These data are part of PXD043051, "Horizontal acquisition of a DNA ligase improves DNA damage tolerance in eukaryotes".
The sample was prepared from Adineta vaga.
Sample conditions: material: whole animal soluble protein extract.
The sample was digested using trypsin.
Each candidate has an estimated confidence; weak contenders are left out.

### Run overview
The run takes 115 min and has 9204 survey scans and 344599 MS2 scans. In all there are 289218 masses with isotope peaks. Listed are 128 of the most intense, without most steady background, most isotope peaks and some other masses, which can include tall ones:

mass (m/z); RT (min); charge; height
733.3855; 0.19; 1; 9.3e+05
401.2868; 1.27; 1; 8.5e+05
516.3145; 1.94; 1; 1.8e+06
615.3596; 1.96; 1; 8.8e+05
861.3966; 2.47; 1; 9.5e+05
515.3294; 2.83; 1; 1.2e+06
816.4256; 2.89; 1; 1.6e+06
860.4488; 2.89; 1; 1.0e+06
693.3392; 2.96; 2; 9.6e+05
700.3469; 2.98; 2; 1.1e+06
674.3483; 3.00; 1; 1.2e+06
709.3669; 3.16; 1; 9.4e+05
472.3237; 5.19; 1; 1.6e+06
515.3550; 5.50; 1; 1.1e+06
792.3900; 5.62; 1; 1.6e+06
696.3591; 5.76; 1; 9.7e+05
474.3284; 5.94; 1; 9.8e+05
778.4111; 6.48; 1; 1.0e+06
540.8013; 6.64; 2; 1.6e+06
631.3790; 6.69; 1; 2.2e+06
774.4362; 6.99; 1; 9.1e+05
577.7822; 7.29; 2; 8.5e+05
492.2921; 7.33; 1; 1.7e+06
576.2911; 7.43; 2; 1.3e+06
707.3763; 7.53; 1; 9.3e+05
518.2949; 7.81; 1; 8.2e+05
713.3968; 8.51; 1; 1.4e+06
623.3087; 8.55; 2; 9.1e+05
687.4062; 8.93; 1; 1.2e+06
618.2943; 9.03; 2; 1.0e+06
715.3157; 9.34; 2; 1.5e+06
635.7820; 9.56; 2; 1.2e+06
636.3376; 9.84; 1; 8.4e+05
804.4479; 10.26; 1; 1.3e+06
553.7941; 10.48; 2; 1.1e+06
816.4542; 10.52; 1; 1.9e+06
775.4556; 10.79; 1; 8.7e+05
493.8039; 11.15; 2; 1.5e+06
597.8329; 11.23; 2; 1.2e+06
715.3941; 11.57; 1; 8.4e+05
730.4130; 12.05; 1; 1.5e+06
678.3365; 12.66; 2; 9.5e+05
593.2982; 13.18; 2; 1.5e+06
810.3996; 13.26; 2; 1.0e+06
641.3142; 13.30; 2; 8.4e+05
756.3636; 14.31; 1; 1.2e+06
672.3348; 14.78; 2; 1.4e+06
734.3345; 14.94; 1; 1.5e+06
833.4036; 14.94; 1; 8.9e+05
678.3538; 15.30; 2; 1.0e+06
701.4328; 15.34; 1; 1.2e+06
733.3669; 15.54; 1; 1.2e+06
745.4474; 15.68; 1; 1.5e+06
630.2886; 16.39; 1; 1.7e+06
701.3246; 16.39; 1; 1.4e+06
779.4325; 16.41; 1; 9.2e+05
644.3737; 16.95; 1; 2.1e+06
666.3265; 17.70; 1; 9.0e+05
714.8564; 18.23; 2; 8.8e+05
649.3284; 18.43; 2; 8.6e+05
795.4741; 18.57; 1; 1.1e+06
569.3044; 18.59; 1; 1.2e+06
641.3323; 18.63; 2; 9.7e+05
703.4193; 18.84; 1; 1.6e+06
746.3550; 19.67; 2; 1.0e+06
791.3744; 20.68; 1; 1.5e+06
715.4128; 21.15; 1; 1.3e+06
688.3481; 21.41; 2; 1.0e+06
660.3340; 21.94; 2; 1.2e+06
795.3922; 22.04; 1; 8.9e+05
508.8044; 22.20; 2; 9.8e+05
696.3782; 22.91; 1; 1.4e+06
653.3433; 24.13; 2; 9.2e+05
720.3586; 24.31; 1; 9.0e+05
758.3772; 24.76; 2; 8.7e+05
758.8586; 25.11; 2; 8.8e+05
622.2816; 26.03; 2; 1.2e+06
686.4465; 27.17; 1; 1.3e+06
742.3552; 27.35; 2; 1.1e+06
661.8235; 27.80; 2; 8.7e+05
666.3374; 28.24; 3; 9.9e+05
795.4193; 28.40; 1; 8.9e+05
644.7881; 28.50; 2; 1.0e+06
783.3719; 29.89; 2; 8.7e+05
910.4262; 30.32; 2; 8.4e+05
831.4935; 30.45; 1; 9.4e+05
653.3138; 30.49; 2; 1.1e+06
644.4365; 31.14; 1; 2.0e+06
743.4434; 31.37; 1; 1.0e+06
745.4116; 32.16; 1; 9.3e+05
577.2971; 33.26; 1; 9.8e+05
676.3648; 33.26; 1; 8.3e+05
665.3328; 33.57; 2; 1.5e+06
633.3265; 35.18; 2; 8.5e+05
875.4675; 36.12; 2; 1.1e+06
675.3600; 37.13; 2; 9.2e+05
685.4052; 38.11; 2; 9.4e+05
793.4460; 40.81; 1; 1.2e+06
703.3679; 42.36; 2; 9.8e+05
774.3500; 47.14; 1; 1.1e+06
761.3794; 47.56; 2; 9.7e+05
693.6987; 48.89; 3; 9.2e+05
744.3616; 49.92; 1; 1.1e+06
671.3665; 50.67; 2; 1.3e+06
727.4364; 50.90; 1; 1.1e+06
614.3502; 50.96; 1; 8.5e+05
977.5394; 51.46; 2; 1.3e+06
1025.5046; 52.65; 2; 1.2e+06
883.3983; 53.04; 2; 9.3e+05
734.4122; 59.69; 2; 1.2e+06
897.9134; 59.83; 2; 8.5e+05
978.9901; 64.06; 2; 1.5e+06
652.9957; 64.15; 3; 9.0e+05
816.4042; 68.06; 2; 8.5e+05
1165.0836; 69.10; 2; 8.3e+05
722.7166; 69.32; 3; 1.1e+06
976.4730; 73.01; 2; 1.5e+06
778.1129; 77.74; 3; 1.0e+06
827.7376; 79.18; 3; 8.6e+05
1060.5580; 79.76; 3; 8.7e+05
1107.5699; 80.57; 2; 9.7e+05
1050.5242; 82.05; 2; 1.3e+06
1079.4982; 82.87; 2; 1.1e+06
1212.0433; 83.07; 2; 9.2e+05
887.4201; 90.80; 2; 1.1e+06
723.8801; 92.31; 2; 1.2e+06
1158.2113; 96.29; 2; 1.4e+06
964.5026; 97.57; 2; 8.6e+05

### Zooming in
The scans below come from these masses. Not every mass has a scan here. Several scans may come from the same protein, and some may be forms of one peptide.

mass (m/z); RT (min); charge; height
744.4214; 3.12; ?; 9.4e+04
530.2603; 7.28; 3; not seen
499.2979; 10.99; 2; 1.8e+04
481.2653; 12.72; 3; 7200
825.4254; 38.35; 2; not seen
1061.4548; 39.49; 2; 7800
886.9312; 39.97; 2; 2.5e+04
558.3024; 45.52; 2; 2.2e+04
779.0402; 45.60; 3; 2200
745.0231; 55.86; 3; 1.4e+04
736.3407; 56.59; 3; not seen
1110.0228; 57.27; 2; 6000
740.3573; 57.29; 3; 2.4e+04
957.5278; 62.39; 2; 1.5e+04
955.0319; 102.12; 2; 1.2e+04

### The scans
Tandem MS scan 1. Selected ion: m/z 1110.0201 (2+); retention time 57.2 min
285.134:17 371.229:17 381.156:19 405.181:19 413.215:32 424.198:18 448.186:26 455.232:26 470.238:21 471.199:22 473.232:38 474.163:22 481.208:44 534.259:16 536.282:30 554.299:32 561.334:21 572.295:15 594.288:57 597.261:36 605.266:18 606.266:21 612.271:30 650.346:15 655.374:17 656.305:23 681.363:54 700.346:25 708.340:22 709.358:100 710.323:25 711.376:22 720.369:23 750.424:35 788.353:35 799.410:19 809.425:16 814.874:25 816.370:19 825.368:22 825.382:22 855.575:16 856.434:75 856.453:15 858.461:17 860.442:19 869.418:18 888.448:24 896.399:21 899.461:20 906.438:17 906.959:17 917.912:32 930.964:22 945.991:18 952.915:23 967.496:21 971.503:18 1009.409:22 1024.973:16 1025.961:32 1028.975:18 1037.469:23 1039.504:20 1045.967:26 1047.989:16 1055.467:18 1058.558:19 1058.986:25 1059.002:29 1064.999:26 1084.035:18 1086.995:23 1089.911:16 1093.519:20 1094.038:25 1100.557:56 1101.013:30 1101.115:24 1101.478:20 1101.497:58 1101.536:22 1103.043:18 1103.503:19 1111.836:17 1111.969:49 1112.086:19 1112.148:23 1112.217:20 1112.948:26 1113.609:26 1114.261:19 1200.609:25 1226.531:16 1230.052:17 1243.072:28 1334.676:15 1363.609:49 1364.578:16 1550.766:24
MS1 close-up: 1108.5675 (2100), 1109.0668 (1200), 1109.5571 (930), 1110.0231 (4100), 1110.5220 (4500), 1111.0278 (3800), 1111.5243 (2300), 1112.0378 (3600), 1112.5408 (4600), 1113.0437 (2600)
Peak assignments:
- y4, 481.208
- y5, 594.288
- y11, 1363.609
- y17²⁺, 1024.973
- b5, 473.232
- b6, 572.295
- b7, 709.358
- b8, 856.434
- b10, 1100.557
- y9-H2O, 1101.478
- b5-H2O, 455.232
- b6-H2O, 554.299
- a7, 681.363
- precursor-H2O²⁺, 1101.013
- precursor-NH3²⁺, 1101.497
- internal ISSC(cam), 448.186
Interpretation: AVSNTVHFPFHSWDISSC(cam)K (confidence 90%)
Protein: Apple domain-containing protein (KXQ929_LOCUS16103, A0A819ASK0, Adineta steineri)

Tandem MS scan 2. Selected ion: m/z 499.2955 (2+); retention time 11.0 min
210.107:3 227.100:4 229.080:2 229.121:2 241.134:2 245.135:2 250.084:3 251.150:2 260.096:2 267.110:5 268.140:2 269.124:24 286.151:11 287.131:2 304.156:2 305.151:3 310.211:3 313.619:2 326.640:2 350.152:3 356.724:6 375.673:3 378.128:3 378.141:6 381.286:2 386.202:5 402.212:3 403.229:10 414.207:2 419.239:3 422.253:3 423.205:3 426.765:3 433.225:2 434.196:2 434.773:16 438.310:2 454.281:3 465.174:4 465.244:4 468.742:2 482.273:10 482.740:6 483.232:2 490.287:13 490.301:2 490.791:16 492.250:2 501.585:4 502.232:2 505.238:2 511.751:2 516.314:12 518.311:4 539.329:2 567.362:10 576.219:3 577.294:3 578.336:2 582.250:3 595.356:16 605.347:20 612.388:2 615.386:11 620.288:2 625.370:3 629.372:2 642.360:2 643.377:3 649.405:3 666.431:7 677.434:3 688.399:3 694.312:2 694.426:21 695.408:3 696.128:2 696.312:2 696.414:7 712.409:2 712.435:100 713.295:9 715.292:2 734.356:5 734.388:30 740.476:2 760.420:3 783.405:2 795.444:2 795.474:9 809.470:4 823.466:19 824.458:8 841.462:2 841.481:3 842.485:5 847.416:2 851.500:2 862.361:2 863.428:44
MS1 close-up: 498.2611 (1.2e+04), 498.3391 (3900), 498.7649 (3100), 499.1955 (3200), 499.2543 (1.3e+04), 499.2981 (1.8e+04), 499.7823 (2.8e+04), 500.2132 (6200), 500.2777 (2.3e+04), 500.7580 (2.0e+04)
Peak assignments:
- y3, 403.229
- y4, 516.314
- y5, 615.386
- y6, 712.435
- y6²⁺, 356.724
- y7²⁺, 434.773
- b2, 286.151
- b4, 482.273
- b5, 595.356
- b6, 694.426
- b7, 823.466
- y3-NH3, 386.202
- y6-NH3, 695.408
- b2-H2O, 268.140
- b2-NH3, 269.124
- b4-NH3, 465.244
- b5-NH3, 578.336
- a4, 454.281
- a5, 567.362
- a6, 666.431
- a7, 795.474
- precursor-H2O²⁺, 490.287
- internal PVI, 310.211
- precursor-H2O²⁺ M+1, 490.791
Interpretation: ERPVIVER (confidence 99%)
Protein: Uncharacterized protein (EDS130_LOCUS16032, A0A814LEF4, Adineta ricciae)

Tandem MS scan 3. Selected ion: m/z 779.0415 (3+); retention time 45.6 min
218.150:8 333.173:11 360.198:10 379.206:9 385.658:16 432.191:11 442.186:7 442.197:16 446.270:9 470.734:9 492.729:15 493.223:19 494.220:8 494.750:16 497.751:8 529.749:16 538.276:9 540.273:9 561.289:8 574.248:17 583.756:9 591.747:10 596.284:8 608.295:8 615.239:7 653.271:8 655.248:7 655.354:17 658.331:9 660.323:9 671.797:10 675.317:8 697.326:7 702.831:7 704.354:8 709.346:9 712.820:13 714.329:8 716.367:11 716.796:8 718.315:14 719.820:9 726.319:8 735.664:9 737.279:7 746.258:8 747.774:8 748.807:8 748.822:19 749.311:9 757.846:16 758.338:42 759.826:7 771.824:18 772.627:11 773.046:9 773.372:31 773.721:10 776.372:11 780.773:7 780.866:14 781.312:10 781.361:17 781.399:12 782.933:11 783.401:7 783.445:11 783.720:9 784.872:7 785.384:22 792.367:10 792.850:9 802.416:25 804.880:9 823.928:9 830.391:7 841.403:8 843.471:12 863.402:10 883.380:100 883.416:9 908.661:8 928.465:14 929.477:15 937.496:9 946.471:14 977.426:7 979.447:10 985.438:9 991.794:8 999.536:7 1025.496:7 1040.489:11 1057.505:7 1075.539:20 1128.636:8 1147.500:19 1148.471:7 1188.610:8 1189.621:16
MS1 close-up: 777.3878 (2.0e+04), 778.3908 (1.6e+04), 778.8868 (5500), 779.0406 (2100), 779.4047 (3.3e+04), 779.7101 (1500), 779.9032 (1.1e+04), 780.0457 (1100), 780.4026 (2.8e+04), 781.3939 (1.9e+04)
Peak assignments:
- y3, 360.198
- y7, 883.380
- y7²⁺, 442.197
- y8²⁺, 492.729
- y9, 1147.500
- y9²⁺, 574.248
- b7, 655.354
- b8, 802.416
- b9²⁺, 494.750
- b10, 1075.539
- b10²⁺, 538.276
- b11, 1188.610
- y5-H2O, 608.295
- y12-H2O²⁺, 758.338
- b8-NH3, 785.384
- b10-H2O, 1057.505
- b10-NH3²⁺, 529.749
- b17-H2O²⁺, 979.447
- precursor-H2O³⁺, 773.046
- precursor-NH3³⁺, 773.372
Interpretation: KGQVGGQFWSIYTPC(cam)EHQGR (confidence 90%)
Protein: Dipeptidase (EDS130_LOCUS8539, A0A815SK45, Adineta ricciae)

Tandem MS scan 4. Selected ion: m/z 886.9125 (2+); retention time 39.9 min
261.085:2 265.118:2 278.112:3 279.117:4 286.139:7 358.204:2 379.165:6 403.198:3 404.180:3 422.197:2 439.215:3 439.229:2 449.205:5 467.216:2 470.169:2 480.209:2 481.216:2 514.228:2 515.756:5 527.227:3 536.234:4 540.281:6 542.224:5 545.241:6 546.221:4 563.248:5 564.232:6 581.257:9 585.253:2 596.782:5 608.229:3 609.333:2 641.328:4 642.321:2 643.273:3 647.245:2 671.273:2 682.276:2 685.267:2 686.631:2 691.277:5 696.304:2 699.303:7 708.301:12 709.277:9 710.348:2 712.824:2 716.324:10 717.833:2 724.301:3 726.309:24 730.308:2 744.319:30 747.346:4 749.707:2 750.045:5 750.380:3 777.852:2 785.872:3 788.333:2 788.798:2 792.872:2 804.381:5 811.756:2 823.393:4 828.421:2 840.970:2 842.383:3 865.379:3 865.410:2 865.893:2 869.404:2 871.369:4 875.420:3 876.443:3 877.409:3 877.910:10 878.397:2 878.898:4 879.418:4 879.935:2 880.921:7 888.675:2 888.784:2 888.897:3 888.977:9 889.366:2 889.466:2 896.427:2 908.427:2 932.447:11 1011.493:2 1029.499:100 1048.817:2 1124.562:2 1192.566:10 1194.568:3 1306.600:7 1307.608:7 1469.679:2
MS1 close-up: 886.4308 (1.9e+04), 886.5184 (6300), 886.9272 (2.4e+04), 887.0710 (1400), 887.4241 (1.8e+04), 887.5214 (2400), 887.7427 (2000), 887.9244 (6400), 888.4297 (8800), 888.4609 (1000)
Peak assignments:
- y3, 439.229
- y4, 540.281
- y5, 641.328
- y6, 804.381
- y7, 875.420
- y8, 932.447
- y9, 1029.499
- y10, 1192.566
- y10²⁺, 596.782
- y11, 1306.600
- y12, 1469.679
- y13²⁺, 785.872
- b4, 467.216
- b5, 581.257
- b6, 744.319
- y3-NH3, 422.197
- y9-H2O, 1011.493
- b3-H2O, 286.139
- b4-H2O, 449.205
- b5-H2O, 563.248
- b5-NH3, 564.232
- b6-H2O, 726.309
- a4, 439.215
- a6, 716.324
- precursor-H2O²⁺, 877.910
- precursor-NH3²⁺, 878.397
- internal TY, 265.118
- internal YN, 278.112
- internal TTYN, 480.209
- internal TYNY, 542.224
- y11 M+1, 1307.608
Interpretation: TTTYNYPGAYTTTYR (confidence 99%)
Protein: Uncharacterized protein (EDS130_LOCUS16032, A0A814LEF4, Adineta ricciae)

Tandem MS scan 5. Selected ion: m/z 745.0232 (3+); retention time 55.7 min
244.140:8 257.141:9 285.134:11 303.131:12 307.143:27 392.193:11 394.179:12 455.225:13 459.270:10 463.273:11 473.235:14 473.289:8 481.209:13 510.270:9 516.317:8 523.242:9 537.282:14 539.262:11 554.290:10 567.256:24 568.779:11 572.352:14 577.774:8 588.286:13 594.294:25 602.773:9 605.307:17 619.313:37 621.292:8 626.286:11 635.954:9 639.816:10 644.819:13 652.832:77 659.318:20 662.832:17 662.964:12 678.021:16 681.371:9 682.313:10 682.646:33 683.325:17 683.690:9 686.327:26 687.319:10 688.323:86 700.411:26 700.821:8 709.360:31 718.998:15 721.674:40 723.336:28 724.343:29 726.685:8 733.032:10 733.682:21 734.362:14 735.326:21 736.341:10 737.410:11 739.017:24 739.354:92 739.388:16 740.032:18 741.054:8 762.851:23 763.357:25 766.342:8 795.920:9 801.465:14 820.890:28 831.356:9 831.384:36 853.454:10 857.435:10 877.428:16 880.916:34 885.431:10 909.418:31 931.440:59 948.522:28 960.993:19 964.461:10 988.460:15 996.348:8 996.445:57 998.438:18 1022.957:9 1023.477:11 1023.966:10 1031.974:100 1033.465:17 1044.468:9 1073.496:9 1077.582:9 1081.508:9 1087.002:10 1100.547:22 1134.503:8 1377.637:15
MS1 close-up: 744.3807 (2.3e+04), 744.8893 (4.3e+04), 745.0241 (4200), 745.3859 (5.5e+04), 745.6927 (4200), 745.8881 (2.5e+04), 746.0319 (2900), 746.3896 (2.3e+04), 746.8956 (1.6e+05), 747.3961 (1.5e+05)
Peak assignments: no ion series assigned
Interpretation: unidentified

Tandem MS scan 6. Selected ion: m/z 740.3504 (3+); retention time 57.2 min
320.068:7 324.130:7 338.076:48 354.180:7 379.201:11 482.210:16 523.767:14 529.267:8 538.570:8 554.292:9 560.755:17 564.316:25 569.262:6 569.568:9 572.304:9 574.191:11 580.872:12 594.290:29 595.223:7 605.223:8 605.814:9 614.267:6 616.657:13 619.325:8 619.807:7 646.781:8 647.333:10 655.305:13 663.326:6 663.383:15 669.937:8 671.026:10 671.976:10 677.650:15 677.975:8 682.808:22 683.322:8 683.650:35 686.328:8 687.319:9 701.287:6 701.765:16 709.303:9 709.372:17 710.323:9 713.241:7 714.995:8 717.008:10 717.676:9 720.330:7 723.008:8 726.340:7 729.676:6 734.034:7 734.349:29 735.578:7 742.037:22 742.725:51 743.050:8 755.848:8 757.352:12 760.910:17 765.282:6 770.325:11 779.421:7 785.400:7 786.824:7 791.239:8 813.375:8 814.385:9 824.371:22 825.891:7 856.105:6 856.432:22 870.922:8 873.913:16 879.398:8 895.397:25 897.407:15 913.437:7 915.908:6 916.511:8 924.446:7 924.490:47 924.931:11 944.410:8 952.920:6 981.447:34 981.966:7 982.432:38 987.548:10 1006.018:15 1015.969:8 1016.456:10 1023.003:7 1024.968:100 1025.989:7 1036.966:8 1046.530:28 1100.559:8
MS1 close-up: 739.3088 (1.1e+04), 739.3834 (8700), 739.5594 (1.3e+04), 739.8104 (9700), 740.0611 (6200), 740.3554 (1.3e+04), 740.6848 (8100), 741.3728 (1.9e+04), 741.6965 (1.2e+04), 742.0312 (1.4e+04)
The same neutral mass as scan 1, in a different charge state and at about the same time. The peaks in common include scan 1's b6, b7, b8, b10, y5 and y17²⁺.
Peak assignments:
- y5, 594.290
- y7, 895.397
- y8, 982.432
- y12²⁺, 755.848
- y13²⁺, 824.371
- y14²⁺, 873.913
- y15²⁺, 924.446
- y16²⁺, 981.447
- y17²⁺, 1024.968
- y17³⁺, 683.650
- b6, 572.304
- b7, 709.372
- b8, 856.432
- b10, 1100.559
- b14²⁺, 813.375
- b16²⁺, 913.437
- b18²⁺, 1036.966
- y15-NH3²⁺, 915.908
- y17-H2O²⁺, 1015.969
- y17-NH3²⁺, 1016.456
- b4-H2O, 354.180
- b6-H2O, 554.292
- precursor-H2O³⁺, 734.349
- internal PFHSWD, 770.325
Interpretation: AVSNTVHFPFHSWDISSC(cam)K (confidence 99%)
Protein: Apple domain-containing protein (KXQ929_LOCUS16103, A0A819ASK0, Adineta steineri)

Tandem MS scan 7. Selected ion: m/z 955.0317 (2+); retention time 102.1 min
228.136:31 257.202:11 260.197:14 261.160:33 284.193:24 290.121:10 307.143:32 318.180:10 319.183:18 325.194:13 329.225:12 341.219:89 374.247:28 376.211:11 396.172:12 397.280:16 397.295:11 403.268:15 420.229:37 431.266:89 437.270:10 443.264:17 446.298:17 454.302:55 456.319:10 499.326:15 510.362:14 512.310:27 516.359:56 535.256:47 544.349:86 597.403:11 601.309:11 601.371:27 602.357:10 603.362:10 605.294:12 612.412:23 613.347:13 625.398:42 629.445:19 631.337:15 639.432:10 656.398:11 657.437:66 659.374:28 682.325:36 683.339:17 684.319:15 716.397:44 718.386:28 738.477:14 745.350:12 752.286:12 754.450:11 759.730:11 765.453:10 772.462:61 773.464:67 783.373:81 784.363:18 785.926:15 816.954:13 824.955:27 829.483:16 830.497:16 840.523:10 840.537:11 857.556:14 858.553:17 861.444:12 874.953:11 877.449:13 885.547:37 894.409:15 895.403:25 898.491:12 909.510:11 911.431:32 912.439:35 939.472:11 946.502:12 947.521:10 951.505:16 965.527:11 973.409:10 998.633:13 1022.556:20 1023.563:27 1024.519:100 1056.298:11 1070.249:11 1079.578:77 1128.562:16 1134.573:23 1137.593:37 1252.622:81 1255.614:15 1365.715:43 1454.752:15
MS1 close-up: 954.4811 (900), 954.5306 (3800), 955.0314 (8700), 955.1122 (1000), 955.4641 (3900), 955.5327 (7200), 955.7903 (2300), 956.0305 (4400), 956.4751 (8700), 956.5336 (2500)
Peak assignments:
- y2, 307.143
- y3, 420.229
- y4, 535.256
- y5, 682.325
- y6, 783.373
- y7, 911.431
- y8, 1024.519
- y9, 1137.593
- y10, 1252.622
- y11, 1365.715
- y14²⁺, 824.955
- y15²⁺, 898.491
- b2, 261.160
- b3, 374.247
- b4, 431.266
- b5, 544.349
- b6, 657.437
- b7, 772.462
- b8, 885.547
- b9, 998.633
- y2-NH3, 290.121
- y7-NH3, 894.409
- b7-H2O, 754.450
- a5, 516.359
- a6, 629.445
- a8, 857.556
- internal FLG, 318.180
- internal LGII, 397.280
- y7 M+1, 912.439
Interpretation: LFLGIIDILQTFDIC(cam)K (confidence 50%); alternatively LFIGIIDILQTFDIC(cam)K (confidence 50%)
These differ only by I and L, which have the same mass.
Protein: PIPK domain-containing protein (XAT740_LOCUS22870, A0A814VD40, Adineta ricciae)

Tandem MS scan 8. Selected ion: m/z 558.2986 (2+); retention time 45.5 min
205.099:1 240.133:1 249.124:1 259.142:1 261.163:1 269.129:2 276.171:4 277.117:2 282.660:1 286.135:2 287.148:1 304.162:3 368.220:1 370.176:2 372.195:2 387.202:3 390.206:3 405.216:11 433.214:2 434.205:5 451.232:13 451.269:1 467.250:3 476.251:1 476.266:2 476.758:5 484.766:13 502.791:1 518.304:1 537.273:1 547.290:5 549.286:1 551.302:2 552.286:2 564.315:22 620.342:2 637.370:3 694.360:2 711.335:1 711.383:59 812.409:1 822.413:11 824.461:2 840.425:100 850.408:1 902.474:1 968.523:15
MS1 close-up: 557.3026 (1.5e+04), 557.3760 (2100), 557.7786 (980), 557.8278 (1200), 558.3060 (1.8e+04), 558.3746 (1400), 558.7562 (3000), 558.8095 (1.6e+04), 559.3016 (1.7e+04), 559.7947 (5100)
Peak assignments:
- y2, 304.162
- y3, 451.232
- y4, 564.315
- y4²⁺, 282.660
- y5, 711.383
- y6, 840.425
- y7, 968.523
- y7²⁺, 484.766
- b2, 276.171
- b3, 405.216
- b4, 552.286
- y3-H2O, 433.214
- y3-NH3, 434.205
- y4-NH3, 547.290
- y5-NH3, 694.360
- y6-H2O, 822.413
- y7-NH3²⁺, 476.251
- b2-NH3, 259.142
- b3-H2O, 387.202
- precursor-H2O²⁺, 549.286
- internal EF-CO, 249.124
- internal EF, 277.117
- internal EFL, 390.206
- internal EFLF, 537.273
Interpretation: FKEFLFER (confidence 95%)
Protein: PIPK domain-containing protein (XAT740_LOCUS22870, A0A814VD40, Adineta ricciae)

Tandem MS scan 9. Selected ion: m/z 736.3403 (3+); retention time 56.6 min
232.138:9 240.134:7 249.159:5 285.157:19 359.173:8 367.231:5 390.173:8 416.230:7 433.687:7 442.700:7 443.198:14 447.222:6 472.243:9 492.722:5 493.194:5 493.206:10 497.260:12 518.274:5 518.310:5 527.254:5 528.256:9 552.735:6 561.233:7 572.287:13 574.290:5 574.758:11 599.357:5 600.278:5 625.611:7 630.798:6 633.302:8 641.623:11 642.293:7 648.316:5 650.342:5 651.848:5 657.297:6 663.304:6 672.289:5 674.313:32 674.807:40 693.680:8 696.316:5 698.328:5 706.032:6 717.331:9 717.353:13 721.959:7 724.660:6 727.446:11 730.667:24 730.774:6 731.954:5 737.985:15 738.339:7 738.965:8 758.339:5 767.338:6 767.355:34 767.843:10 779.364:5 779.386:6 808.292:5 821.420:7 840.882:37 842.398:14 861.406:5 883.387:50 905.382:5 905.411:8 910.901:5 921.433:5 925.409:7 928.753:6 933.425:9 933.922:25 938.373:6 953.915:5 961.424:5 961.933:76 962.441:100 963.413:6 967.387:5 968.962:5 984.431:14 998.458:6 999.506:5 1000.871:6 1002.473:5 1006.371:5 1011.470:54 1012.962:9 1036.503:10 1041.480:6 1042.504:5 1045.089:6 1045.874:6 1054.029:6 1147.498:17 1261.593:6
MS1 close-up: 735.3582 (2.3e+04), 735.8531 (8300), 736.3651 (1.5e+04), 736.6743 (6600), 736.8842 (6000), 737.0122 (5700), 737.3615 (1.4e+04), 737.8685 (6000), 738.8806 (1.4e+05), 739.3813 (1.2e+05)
Relative to scan 3, this peptide measures about 128.10 Da lighter. Recurring here: that scan's y7, y8²⁺ and y9. Shifted by that mass: that scan's b7 to 527.254 (b6 here), b8 to 674.313 (b7 here).
Peak assignments:
- y2, 232.138
- y4, 497.260
- y7, 883.387
- y8, 984.431
- y8²⁺, 492.722
- y9, 1147.498
- y10²⁺, 630.798
- y12²⁺, 767.355
- y13²⁺, 840.882
- y15²⁺, 933.425
- y16²⁺, 961.933
- y16³⁺, 641.623
- y17²⁺, 1011.470
- y18³⁺, 717.331
- b3, 285.157
- b6, 527.254
- b7, 674.313
- y7-NH3²⁺, 433.687
- y8-NH3, 967.387
- y12-H2O²⁺, 758.339
- y17-H2O²⁺, 1002.473
- b7-NH3, 657.297
- b8-H2O, 842.398
- b10-H2O, 1042.504
- precursor-NH3³⁺, 730.667
- y16²⁺ M+1, 962.441
Interpretation: GQVGGQFWSIYTPC(cam)EHQGR (confidence 99%)
Protein: Dipeptidase (EDS130_LOCUS8539, A0A815SK45, Adineta ricciae)

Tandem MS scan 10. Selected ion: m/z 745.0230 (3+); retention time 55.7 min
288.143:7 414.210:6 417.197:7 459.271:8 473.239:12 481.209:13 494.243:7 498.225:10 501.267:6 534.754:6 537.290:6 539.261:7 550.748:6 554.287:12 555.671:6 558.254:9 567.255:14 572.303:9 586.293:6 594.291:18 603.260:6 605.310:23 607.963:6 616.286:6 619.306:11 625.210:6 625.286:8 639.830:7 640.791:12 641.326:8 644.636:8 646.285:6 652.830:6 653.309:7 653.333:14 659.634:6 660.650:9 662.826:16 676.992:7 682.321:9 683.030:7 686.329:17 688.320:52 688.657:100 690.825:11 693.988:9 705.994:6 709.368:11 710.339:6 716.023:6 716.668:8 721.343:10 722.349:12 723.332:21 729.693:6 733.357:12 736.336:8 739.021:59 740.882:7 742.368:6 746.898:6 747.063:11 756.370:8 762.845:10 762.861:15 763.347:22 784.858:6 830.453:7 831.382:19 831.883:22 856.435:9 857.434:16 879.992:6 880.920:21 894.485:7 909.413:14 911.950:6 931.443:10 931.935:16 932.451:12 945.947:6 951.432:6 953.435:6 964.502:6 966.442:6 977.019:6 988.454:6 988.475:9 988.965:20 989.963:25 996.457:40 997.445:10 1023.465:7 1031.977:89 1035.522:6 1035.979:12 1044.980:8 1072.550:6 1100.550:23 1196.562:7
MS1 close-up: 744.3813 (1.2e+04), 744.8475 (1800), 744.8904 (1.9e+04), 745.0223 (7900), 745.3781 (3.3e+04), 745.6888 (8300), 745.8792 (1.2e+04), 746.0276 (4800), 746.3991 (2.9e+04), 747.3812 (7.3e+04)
Peak assignments: no ion series assigned
Interpretation: no reliable match

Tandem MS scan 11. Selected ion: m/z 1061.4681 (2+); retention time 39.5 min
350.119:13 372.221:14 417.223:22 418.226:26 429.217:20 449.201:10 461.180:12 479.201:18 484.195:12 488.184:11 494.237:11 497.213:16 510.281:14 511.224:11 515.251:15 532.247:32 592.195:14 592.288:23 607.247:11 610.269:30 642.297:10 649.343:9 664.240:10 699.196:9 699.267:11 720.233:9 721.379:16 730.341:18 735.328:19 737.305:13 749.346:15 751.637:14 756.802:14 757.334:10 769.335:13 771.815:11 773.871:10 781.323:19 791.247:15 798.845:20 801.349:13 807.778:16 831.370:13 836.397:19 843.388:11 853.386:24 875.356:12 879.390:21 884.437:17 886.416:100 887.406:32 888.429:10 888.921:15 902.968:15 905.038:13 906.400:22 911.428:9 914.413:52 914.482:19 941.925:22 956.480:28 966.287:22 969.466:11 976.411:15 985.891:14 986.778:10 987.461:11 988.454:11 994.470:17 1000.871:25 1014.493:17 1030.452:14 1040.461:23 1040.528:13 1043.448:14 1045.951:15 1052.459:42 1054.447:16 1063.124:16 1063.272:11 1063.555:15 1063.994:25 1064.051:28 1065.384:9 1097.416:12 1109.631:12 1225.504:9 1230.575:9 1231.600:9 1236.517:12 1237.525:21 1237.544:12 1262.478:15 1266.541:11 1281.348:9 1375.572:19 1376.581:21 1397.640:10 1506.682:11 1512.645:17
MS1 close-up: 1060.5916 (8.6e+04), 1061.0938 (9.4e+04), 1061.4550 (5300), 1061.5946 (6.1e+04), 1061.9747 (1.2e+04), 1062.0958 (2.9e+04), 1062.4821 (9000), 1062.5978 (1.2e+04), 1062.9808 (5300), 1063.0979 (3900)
Peak assignments:
- y3, 417.223
- y4, 532.247
- y7, 886.416
- y8, 987.461
- y8²⁺, 494.237
- y11, 1375.572
- y12, 1512.645
- y15²⁺, 914.413
- b8²⁺, 511.224
- b10, 1236.517
- y8-H2O, 969.466
- y13-NH3²⁺, 798.845
- b5-H2O, 592.288
- b7-H2O, 843.388
- precursor-H2O²⁺, 1052.459
- y11 M+1, 1376.581
Interpretation: YMTLTHNC(cam)NTPWADQNR (confidence 90%)
Protein: Dipeptidase (EDS130_LOCUS8539, A0A815SK45, Adineta ricciae)

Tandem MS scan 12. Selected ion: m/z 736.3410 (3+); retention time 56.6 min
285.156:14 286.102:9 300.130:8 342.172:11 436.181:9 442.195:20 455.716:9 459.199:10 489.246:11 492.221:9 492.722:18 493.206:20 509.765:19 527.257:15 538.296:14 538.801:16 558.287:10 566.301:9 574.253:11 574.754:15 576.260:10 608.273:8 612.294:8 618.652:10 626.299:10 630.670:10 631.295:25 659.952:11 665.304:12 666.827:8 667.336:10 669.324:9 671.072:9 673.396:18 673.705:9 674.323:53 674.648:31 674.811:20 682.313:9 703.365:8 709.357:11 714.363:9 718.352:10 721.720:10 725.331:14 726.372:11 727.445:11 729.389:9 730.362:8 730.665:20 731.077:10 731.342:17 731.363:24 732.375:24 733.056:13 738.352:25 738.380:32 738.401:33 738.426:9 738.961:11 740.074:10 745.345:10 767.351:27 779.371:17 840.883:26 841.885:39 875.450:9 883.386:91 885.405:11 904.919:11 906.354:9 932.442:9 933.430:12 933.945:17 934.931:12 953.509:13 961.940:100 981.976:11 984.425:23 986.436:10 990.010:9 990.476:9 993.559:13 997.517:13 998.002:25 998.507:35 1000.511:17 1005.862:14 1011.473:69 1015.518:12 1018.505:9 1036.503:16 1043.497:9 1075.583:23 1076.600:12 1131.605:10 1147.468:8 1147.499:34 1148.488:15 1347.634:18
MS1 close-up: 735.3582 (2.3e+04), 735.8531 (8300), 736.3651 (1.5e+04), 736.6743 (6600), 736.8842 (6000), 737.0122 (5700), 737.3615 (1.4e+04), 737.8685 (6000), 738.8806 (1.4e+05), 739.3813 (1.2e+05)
The same precursor as scan 9 and at about the same time. Recurring here: that scan's y8, y8²⁺, y9, y12²⁺, y13²⁺, y15²⁺, y16²⁺ and y17²⁺.
Peak assignments:
- y5, 626.299
- y7, 883.386
- y7²⁺, 442.195
- y8, 984.425
- y8²⁺, 492.722
- y9, 1147.499
- y9²⁺, 574.253
- y11, 1347.634
- y12²⁺, 767.351
- y13²⁺, 840.883
- y14²⁺, 904.919
- y15²⁺, 933.430
- y16²⁺, 961.940
- y17²⁺, 1011.473
- y17³⁺, 674.648
- b3, 285.156
- b4, 342.172
- b6, 527.257
- b7, 674.323
- y11-H2O²⁺, 665.304
- b10-NH3, 1043.497
- precursor-NH3³⁺, 730.665
- y9²⁺ M+1, 574.754
Interpretation: GQVGGQFWSIYTPC(cam)EHQGR (confidence 99%)
Protein: Dipeptidase (EDS130_LOCUS8539, A0A815SK45, Adineta ricciae)

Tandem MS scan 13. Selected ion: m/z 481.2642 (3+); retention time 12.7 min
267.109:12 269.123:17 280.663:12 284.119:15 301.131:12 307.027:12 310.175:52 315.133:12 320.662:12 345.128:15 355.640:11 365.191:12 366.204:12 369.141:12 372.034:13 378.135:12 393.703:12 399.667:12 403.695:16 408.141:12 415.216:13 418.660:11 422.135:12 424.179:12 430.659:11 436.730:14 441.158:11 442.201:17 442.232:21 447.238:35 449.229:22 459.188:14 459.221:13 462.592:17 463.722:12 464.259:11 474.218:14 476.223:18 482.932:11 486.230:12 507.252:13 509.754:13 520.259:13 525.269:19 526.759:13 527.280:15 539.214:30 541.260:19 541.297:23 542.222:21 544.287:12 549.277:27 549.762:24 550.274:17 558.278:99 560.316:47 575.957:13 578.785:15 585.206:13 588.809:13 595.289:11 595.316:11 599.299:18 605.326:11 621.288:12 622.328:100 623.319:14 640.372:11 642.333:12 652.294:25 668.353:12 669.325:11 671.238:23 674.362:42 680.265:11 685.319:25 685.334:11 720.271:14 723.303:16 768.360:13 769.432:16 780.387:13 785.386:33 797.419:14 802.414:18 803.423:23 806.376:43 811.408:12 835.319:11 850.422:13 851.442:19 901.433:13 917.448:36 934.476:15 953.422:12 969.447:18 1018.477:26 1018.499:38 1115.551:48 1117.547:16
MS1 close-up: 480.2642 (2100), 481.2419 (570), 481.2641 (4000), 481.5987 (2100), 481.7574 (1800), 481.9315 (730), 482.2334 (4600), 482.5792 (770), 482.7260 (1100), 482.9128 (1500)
Peak assignments:
- y2, 310.175
- y3, 447.238
- y4, 560.316
- y4²⁺, 280.663
- y5, 674.362
- y6, 802.414
- y7, 917.448
- y7²⁺, 459.221
- y8, 1018.499
- y8²⁺, 509.754
- y9, 1115.551
- y9²⁺, 558.278
- y10²⁺, 622.328
- y10³⁺, 415.216
- b6, 640.372
- y6-NH3, 785.386
- y9-H2O²⁺, 549.277
- y9-NH3²⁺, 549.762
- internal NIH, 365.191
- internal KPTD, 442.232
- internal PTDQNI, 669.325
Interpretation: VVKPTDQNIHYK (confidence 99%)
Protein: Uncharacterized protein (EDS130_LOCUS16032, A0A814LEF4, Adineta ricciae)

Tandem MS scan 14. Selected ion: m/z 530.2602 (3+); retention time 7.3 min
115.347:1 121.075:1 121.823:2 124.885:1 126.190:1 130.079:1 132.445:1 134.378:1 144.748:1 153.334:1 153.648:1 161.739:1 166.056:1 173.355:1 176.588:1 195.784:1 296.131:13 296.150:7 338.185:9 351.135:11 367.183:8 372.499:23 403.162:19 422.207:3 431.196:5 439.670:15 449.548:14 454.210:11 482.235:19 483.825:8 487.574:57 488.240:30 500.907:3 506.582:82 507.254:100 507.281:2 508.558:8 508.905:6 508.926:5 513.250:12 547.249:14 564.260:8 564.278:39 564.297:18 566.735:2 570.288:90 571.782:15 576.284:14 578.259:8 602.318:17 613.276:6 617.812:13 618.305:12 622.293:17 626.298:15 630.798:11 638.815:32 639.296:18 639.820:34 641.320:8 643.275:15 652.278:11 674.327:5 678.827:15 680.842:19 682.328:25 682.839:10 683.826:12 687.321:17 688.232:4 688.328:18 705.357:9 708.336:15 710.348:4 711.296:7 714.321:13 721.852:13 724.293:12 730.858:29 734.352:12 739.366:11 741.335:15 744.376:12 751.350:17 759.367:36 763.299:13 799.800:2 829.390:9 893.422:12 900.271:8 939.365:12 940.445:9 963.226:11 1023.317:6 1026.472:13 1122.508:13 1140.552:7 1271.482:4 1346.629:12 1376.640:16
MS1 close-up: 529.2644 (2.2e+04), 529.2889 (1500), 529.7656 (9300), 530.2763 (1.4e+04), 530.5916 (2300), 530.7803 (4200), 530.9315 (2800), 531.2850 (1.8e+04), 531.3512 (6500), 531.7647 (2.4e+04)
Peak assignments:
- y2, 338.185
- y4, 564.278
- y8²⁺, 570.288
- y9²⁺, 638.815
- y10²⁺, 682.328
- y11²⁺, 730.858
- y11³⁺, 487.574
- y12²⁺, 759.367
- y12³⁺, 506.582
- b7, 741.335
- b9²⁺, 513.250
- b11²⁺, 626.298
- y4-NH3, 547.249
- y10-NH3, 1346.629
- y11-H2O²⁺, 721.852
- internal PSHQY, 613.276
Interpretation: AGPSHQYQRPEYR (confidence 99%)
Protein: Uncharacterized protein (EDS130_LOCUS16032, A0A814LEF4, Adineta ricciae)

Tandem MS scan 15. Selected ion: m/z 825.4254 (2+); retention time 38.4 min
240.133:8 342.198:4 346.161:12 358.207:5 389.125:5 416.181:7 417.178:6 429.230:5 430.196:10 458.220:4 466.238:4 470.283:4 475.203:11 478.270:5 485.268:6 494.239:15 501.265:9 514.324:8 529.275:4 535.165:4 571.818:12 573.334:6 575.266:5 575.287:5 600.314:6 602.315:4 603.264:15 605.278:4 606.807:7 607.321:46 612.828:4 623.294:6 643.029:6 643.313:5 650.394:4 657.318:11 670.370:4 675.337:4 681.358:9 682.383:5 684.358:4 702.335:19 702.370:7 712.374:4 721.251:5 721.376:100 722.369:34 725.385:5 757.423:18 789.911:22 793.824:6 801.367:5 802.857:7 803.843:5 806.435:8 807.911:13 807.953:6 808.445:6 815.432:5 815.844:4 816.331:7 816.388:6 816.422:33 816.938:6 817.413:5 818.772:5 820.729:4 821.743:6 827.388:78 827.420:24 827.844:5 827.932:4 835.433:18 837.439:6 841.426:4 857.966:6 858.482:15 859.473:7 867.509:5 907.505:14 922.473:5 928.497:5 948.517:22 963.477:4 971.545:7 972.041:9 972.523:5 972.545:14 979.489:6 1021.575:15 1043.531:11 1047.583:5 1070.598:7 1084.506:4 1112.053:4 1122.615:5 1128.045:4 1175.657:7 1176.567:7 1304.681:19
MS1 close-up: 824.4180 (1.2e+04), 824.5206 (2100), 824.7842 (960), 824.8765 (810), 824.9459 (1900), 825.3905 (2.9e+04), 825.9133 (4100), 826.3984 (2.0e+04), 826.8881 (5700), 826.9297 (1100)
Peak assignments:
- y4, 478.270
- y5, 607.321
- y7, 835.433
- y8, 948.517
- y9, 1047.583
- y10, 1175.657
- y11, 1304.681
- y12²⁺, 721.376
- y13²⁺, 789.911
- b3, 346.161
- b4, 475.203
- b5, 603.264
- b6, 702.335
- b7, 815.432
- b8, 928.497
- b9, 1043.531
- y7-H2O, 817.413
- y12-H2O²⁺, 712.374
- a5, 575.266
- precursor-H2O²⁺, 816.422
- internal HEQV, 494.239
Interpretation: AHHEQVIIDEGVFR (confidence 99%)
Protein: Uncharacterized protein (EDS130_LOCUS16032, A0A814LEF4, Adineta ricciae)

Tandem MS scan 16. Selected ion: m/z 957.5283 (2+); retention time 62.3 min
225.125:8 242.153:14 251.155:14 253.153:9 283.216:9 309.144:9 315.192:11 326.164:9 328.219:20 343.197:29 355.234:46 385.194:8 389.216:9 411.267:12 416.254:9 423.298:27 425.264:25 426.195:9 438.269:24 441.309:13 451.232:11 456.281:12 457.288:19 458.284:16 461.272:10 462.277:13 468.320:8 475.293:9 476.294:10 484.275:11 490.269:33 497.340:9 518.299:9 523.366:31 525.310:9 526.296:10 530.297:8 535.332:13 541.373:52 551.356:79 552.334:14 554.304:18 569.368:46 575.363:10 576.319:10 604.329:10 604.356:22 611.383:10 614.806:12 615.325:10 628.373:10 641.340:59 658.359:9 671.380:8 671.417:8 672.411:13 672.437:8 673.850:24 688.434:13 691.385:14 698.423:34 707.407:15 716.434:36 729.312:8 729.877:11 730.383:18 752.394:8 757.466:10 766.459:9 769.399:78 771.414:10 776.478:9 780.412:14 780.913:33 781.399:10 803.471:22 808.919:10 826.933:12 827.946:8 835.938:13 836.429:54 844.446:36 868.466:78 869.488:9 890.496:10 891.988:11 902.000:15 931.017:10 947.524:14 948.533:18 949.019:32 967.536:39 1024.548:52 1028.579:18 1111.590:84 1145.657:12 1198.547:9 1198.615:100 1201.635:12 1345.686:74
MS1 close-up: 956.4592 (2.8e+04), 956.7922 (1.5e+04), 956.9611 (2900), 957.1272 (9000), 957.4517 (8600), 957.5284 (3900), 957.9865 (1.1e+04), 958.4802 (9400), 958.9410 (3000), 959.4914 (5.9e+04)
Peak assignments:
- y3, 425.264
- y4, 554.304
- y5, 641.340
- y6, 769.399
- y7, 868.466
- y8, 967.536
- y8²⁺, 484.275
- y9, 1024.548
- y10, 1111.590
- y11, 1198.615
- y12, 1345.686
- y13²⁺, 729.877
- y14²⁺, 780.412
- y15²⁺, 844.446
- b3, 355.234
- b4, 456.281
- b5, 569.368
- b6, 716.434
- b7, 803.471
- b8, 890.496
- b9, 947.524
- b11, 1145.657
- y14-H2O²⁺, 771.414
- y15-NH3²⁺, 835.938
- y16-H2O²⁺, 891.988
- b4-H2O, 438.269
- b5-H2O, 551.356
- b5-NH3, 552.334
- b6-H2O, 698.423
- b10-H2O, 1028.579
- a5, 541.373
- precursor-H2O²⁺, 948.533
- precursor-NH3²⁺, 949.019
- internal LQT, 343.197
- internal QTLF, 490.269
- y13²⁺ M+1, 730.383
Interpretation: LLQTLFSSGVVQSEHIR (confidence 99%)
Protein: PIPK domain-containing protein (XAT740_LOCUS22870, A0A814VD40, Adineta ricciae)

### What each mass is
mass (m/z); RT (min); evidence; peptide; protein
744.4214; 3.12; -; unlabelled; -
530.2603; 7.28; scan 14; AGPSHQYQRPEYR; Uncharacterized protein (A0A814LEF4)
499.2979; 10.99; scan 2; ERPVIVER; Uncharacterized protein (A0A814LEF4)
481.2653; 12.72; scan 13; VVKPTDQNIHYK; Uncharacterized protein (A0A814LEF4)
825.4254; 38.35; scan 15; AHHEQVIIDEGVFR; Uncharacterized protein (A0A814LEF4)
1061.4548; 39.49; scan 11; YMTLTHNC(cam)NTPWADQNR; Dipeptidase (A0A815SK45)
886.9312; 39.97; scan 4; TTTYNYPGAYTTTYR; Uncharacterized protein (A0A814LEF4)
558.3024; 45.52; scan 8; FKEFLFER; PIPK domain-containing protein (A0A814VD40)
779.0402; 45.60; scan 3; KGQVGGQFWSIYTPC(cam)EHQGR; Dipeptidase (A0A815SK45)
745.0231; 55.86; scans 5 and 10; unlabelled; -
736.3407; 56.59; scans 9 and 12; GQVGGQFWSIYTPC(cam)EHQGR; Dipeptidase (A0A815SK45)
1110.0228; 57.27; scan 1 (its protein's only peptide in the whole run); AVSNTVHFPFHSWDISSC(cam)K; Apple domain-containing protein (A0A819ASK0) (rests on one peptide)
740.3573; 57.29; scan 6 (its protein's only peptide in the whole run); AVSNTVHFPFHSWDISSC(cam)K; Apple domain-containing protein (A0A819ASK0) (rests on one peptide)
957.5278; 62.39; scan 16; LLQTLFSSGVVQSEHIR; PIPK domain-containing protein (A0A814VD40)
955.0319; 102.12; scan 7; LFLGIIDILQTFDIC(cam)K (I or L uncertain); PIPK domain-containing protein (A0A814VD40)

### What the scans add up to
- Scans 2, 4, 13, 14 and 15: 5 peptides of Uncharacterized protein (EDS130_LOCUS16032, A0A814LEF4, Adineta ricciae). These scans cover residues 75-87, 112-123, 233-240, 262-275 and 349-363 of its 387 residues.
- Scans 3, 9, 11 and 12: 3 peptides of Dipeptidase (EDS130_LOCUS8539, A0A815SK45, Adineta ricciae). These scans cover residues 100-119 and 190-206 of its 427 residues.
- Scans 7, 8 and 16: 3 peptides of PIPK domain-containing protein (XAT740_LOCUS22870, A0A814VD40, Adineta ricciae). These scans cover residues 72-88, 427-442 and 472-479 of its 507 residues.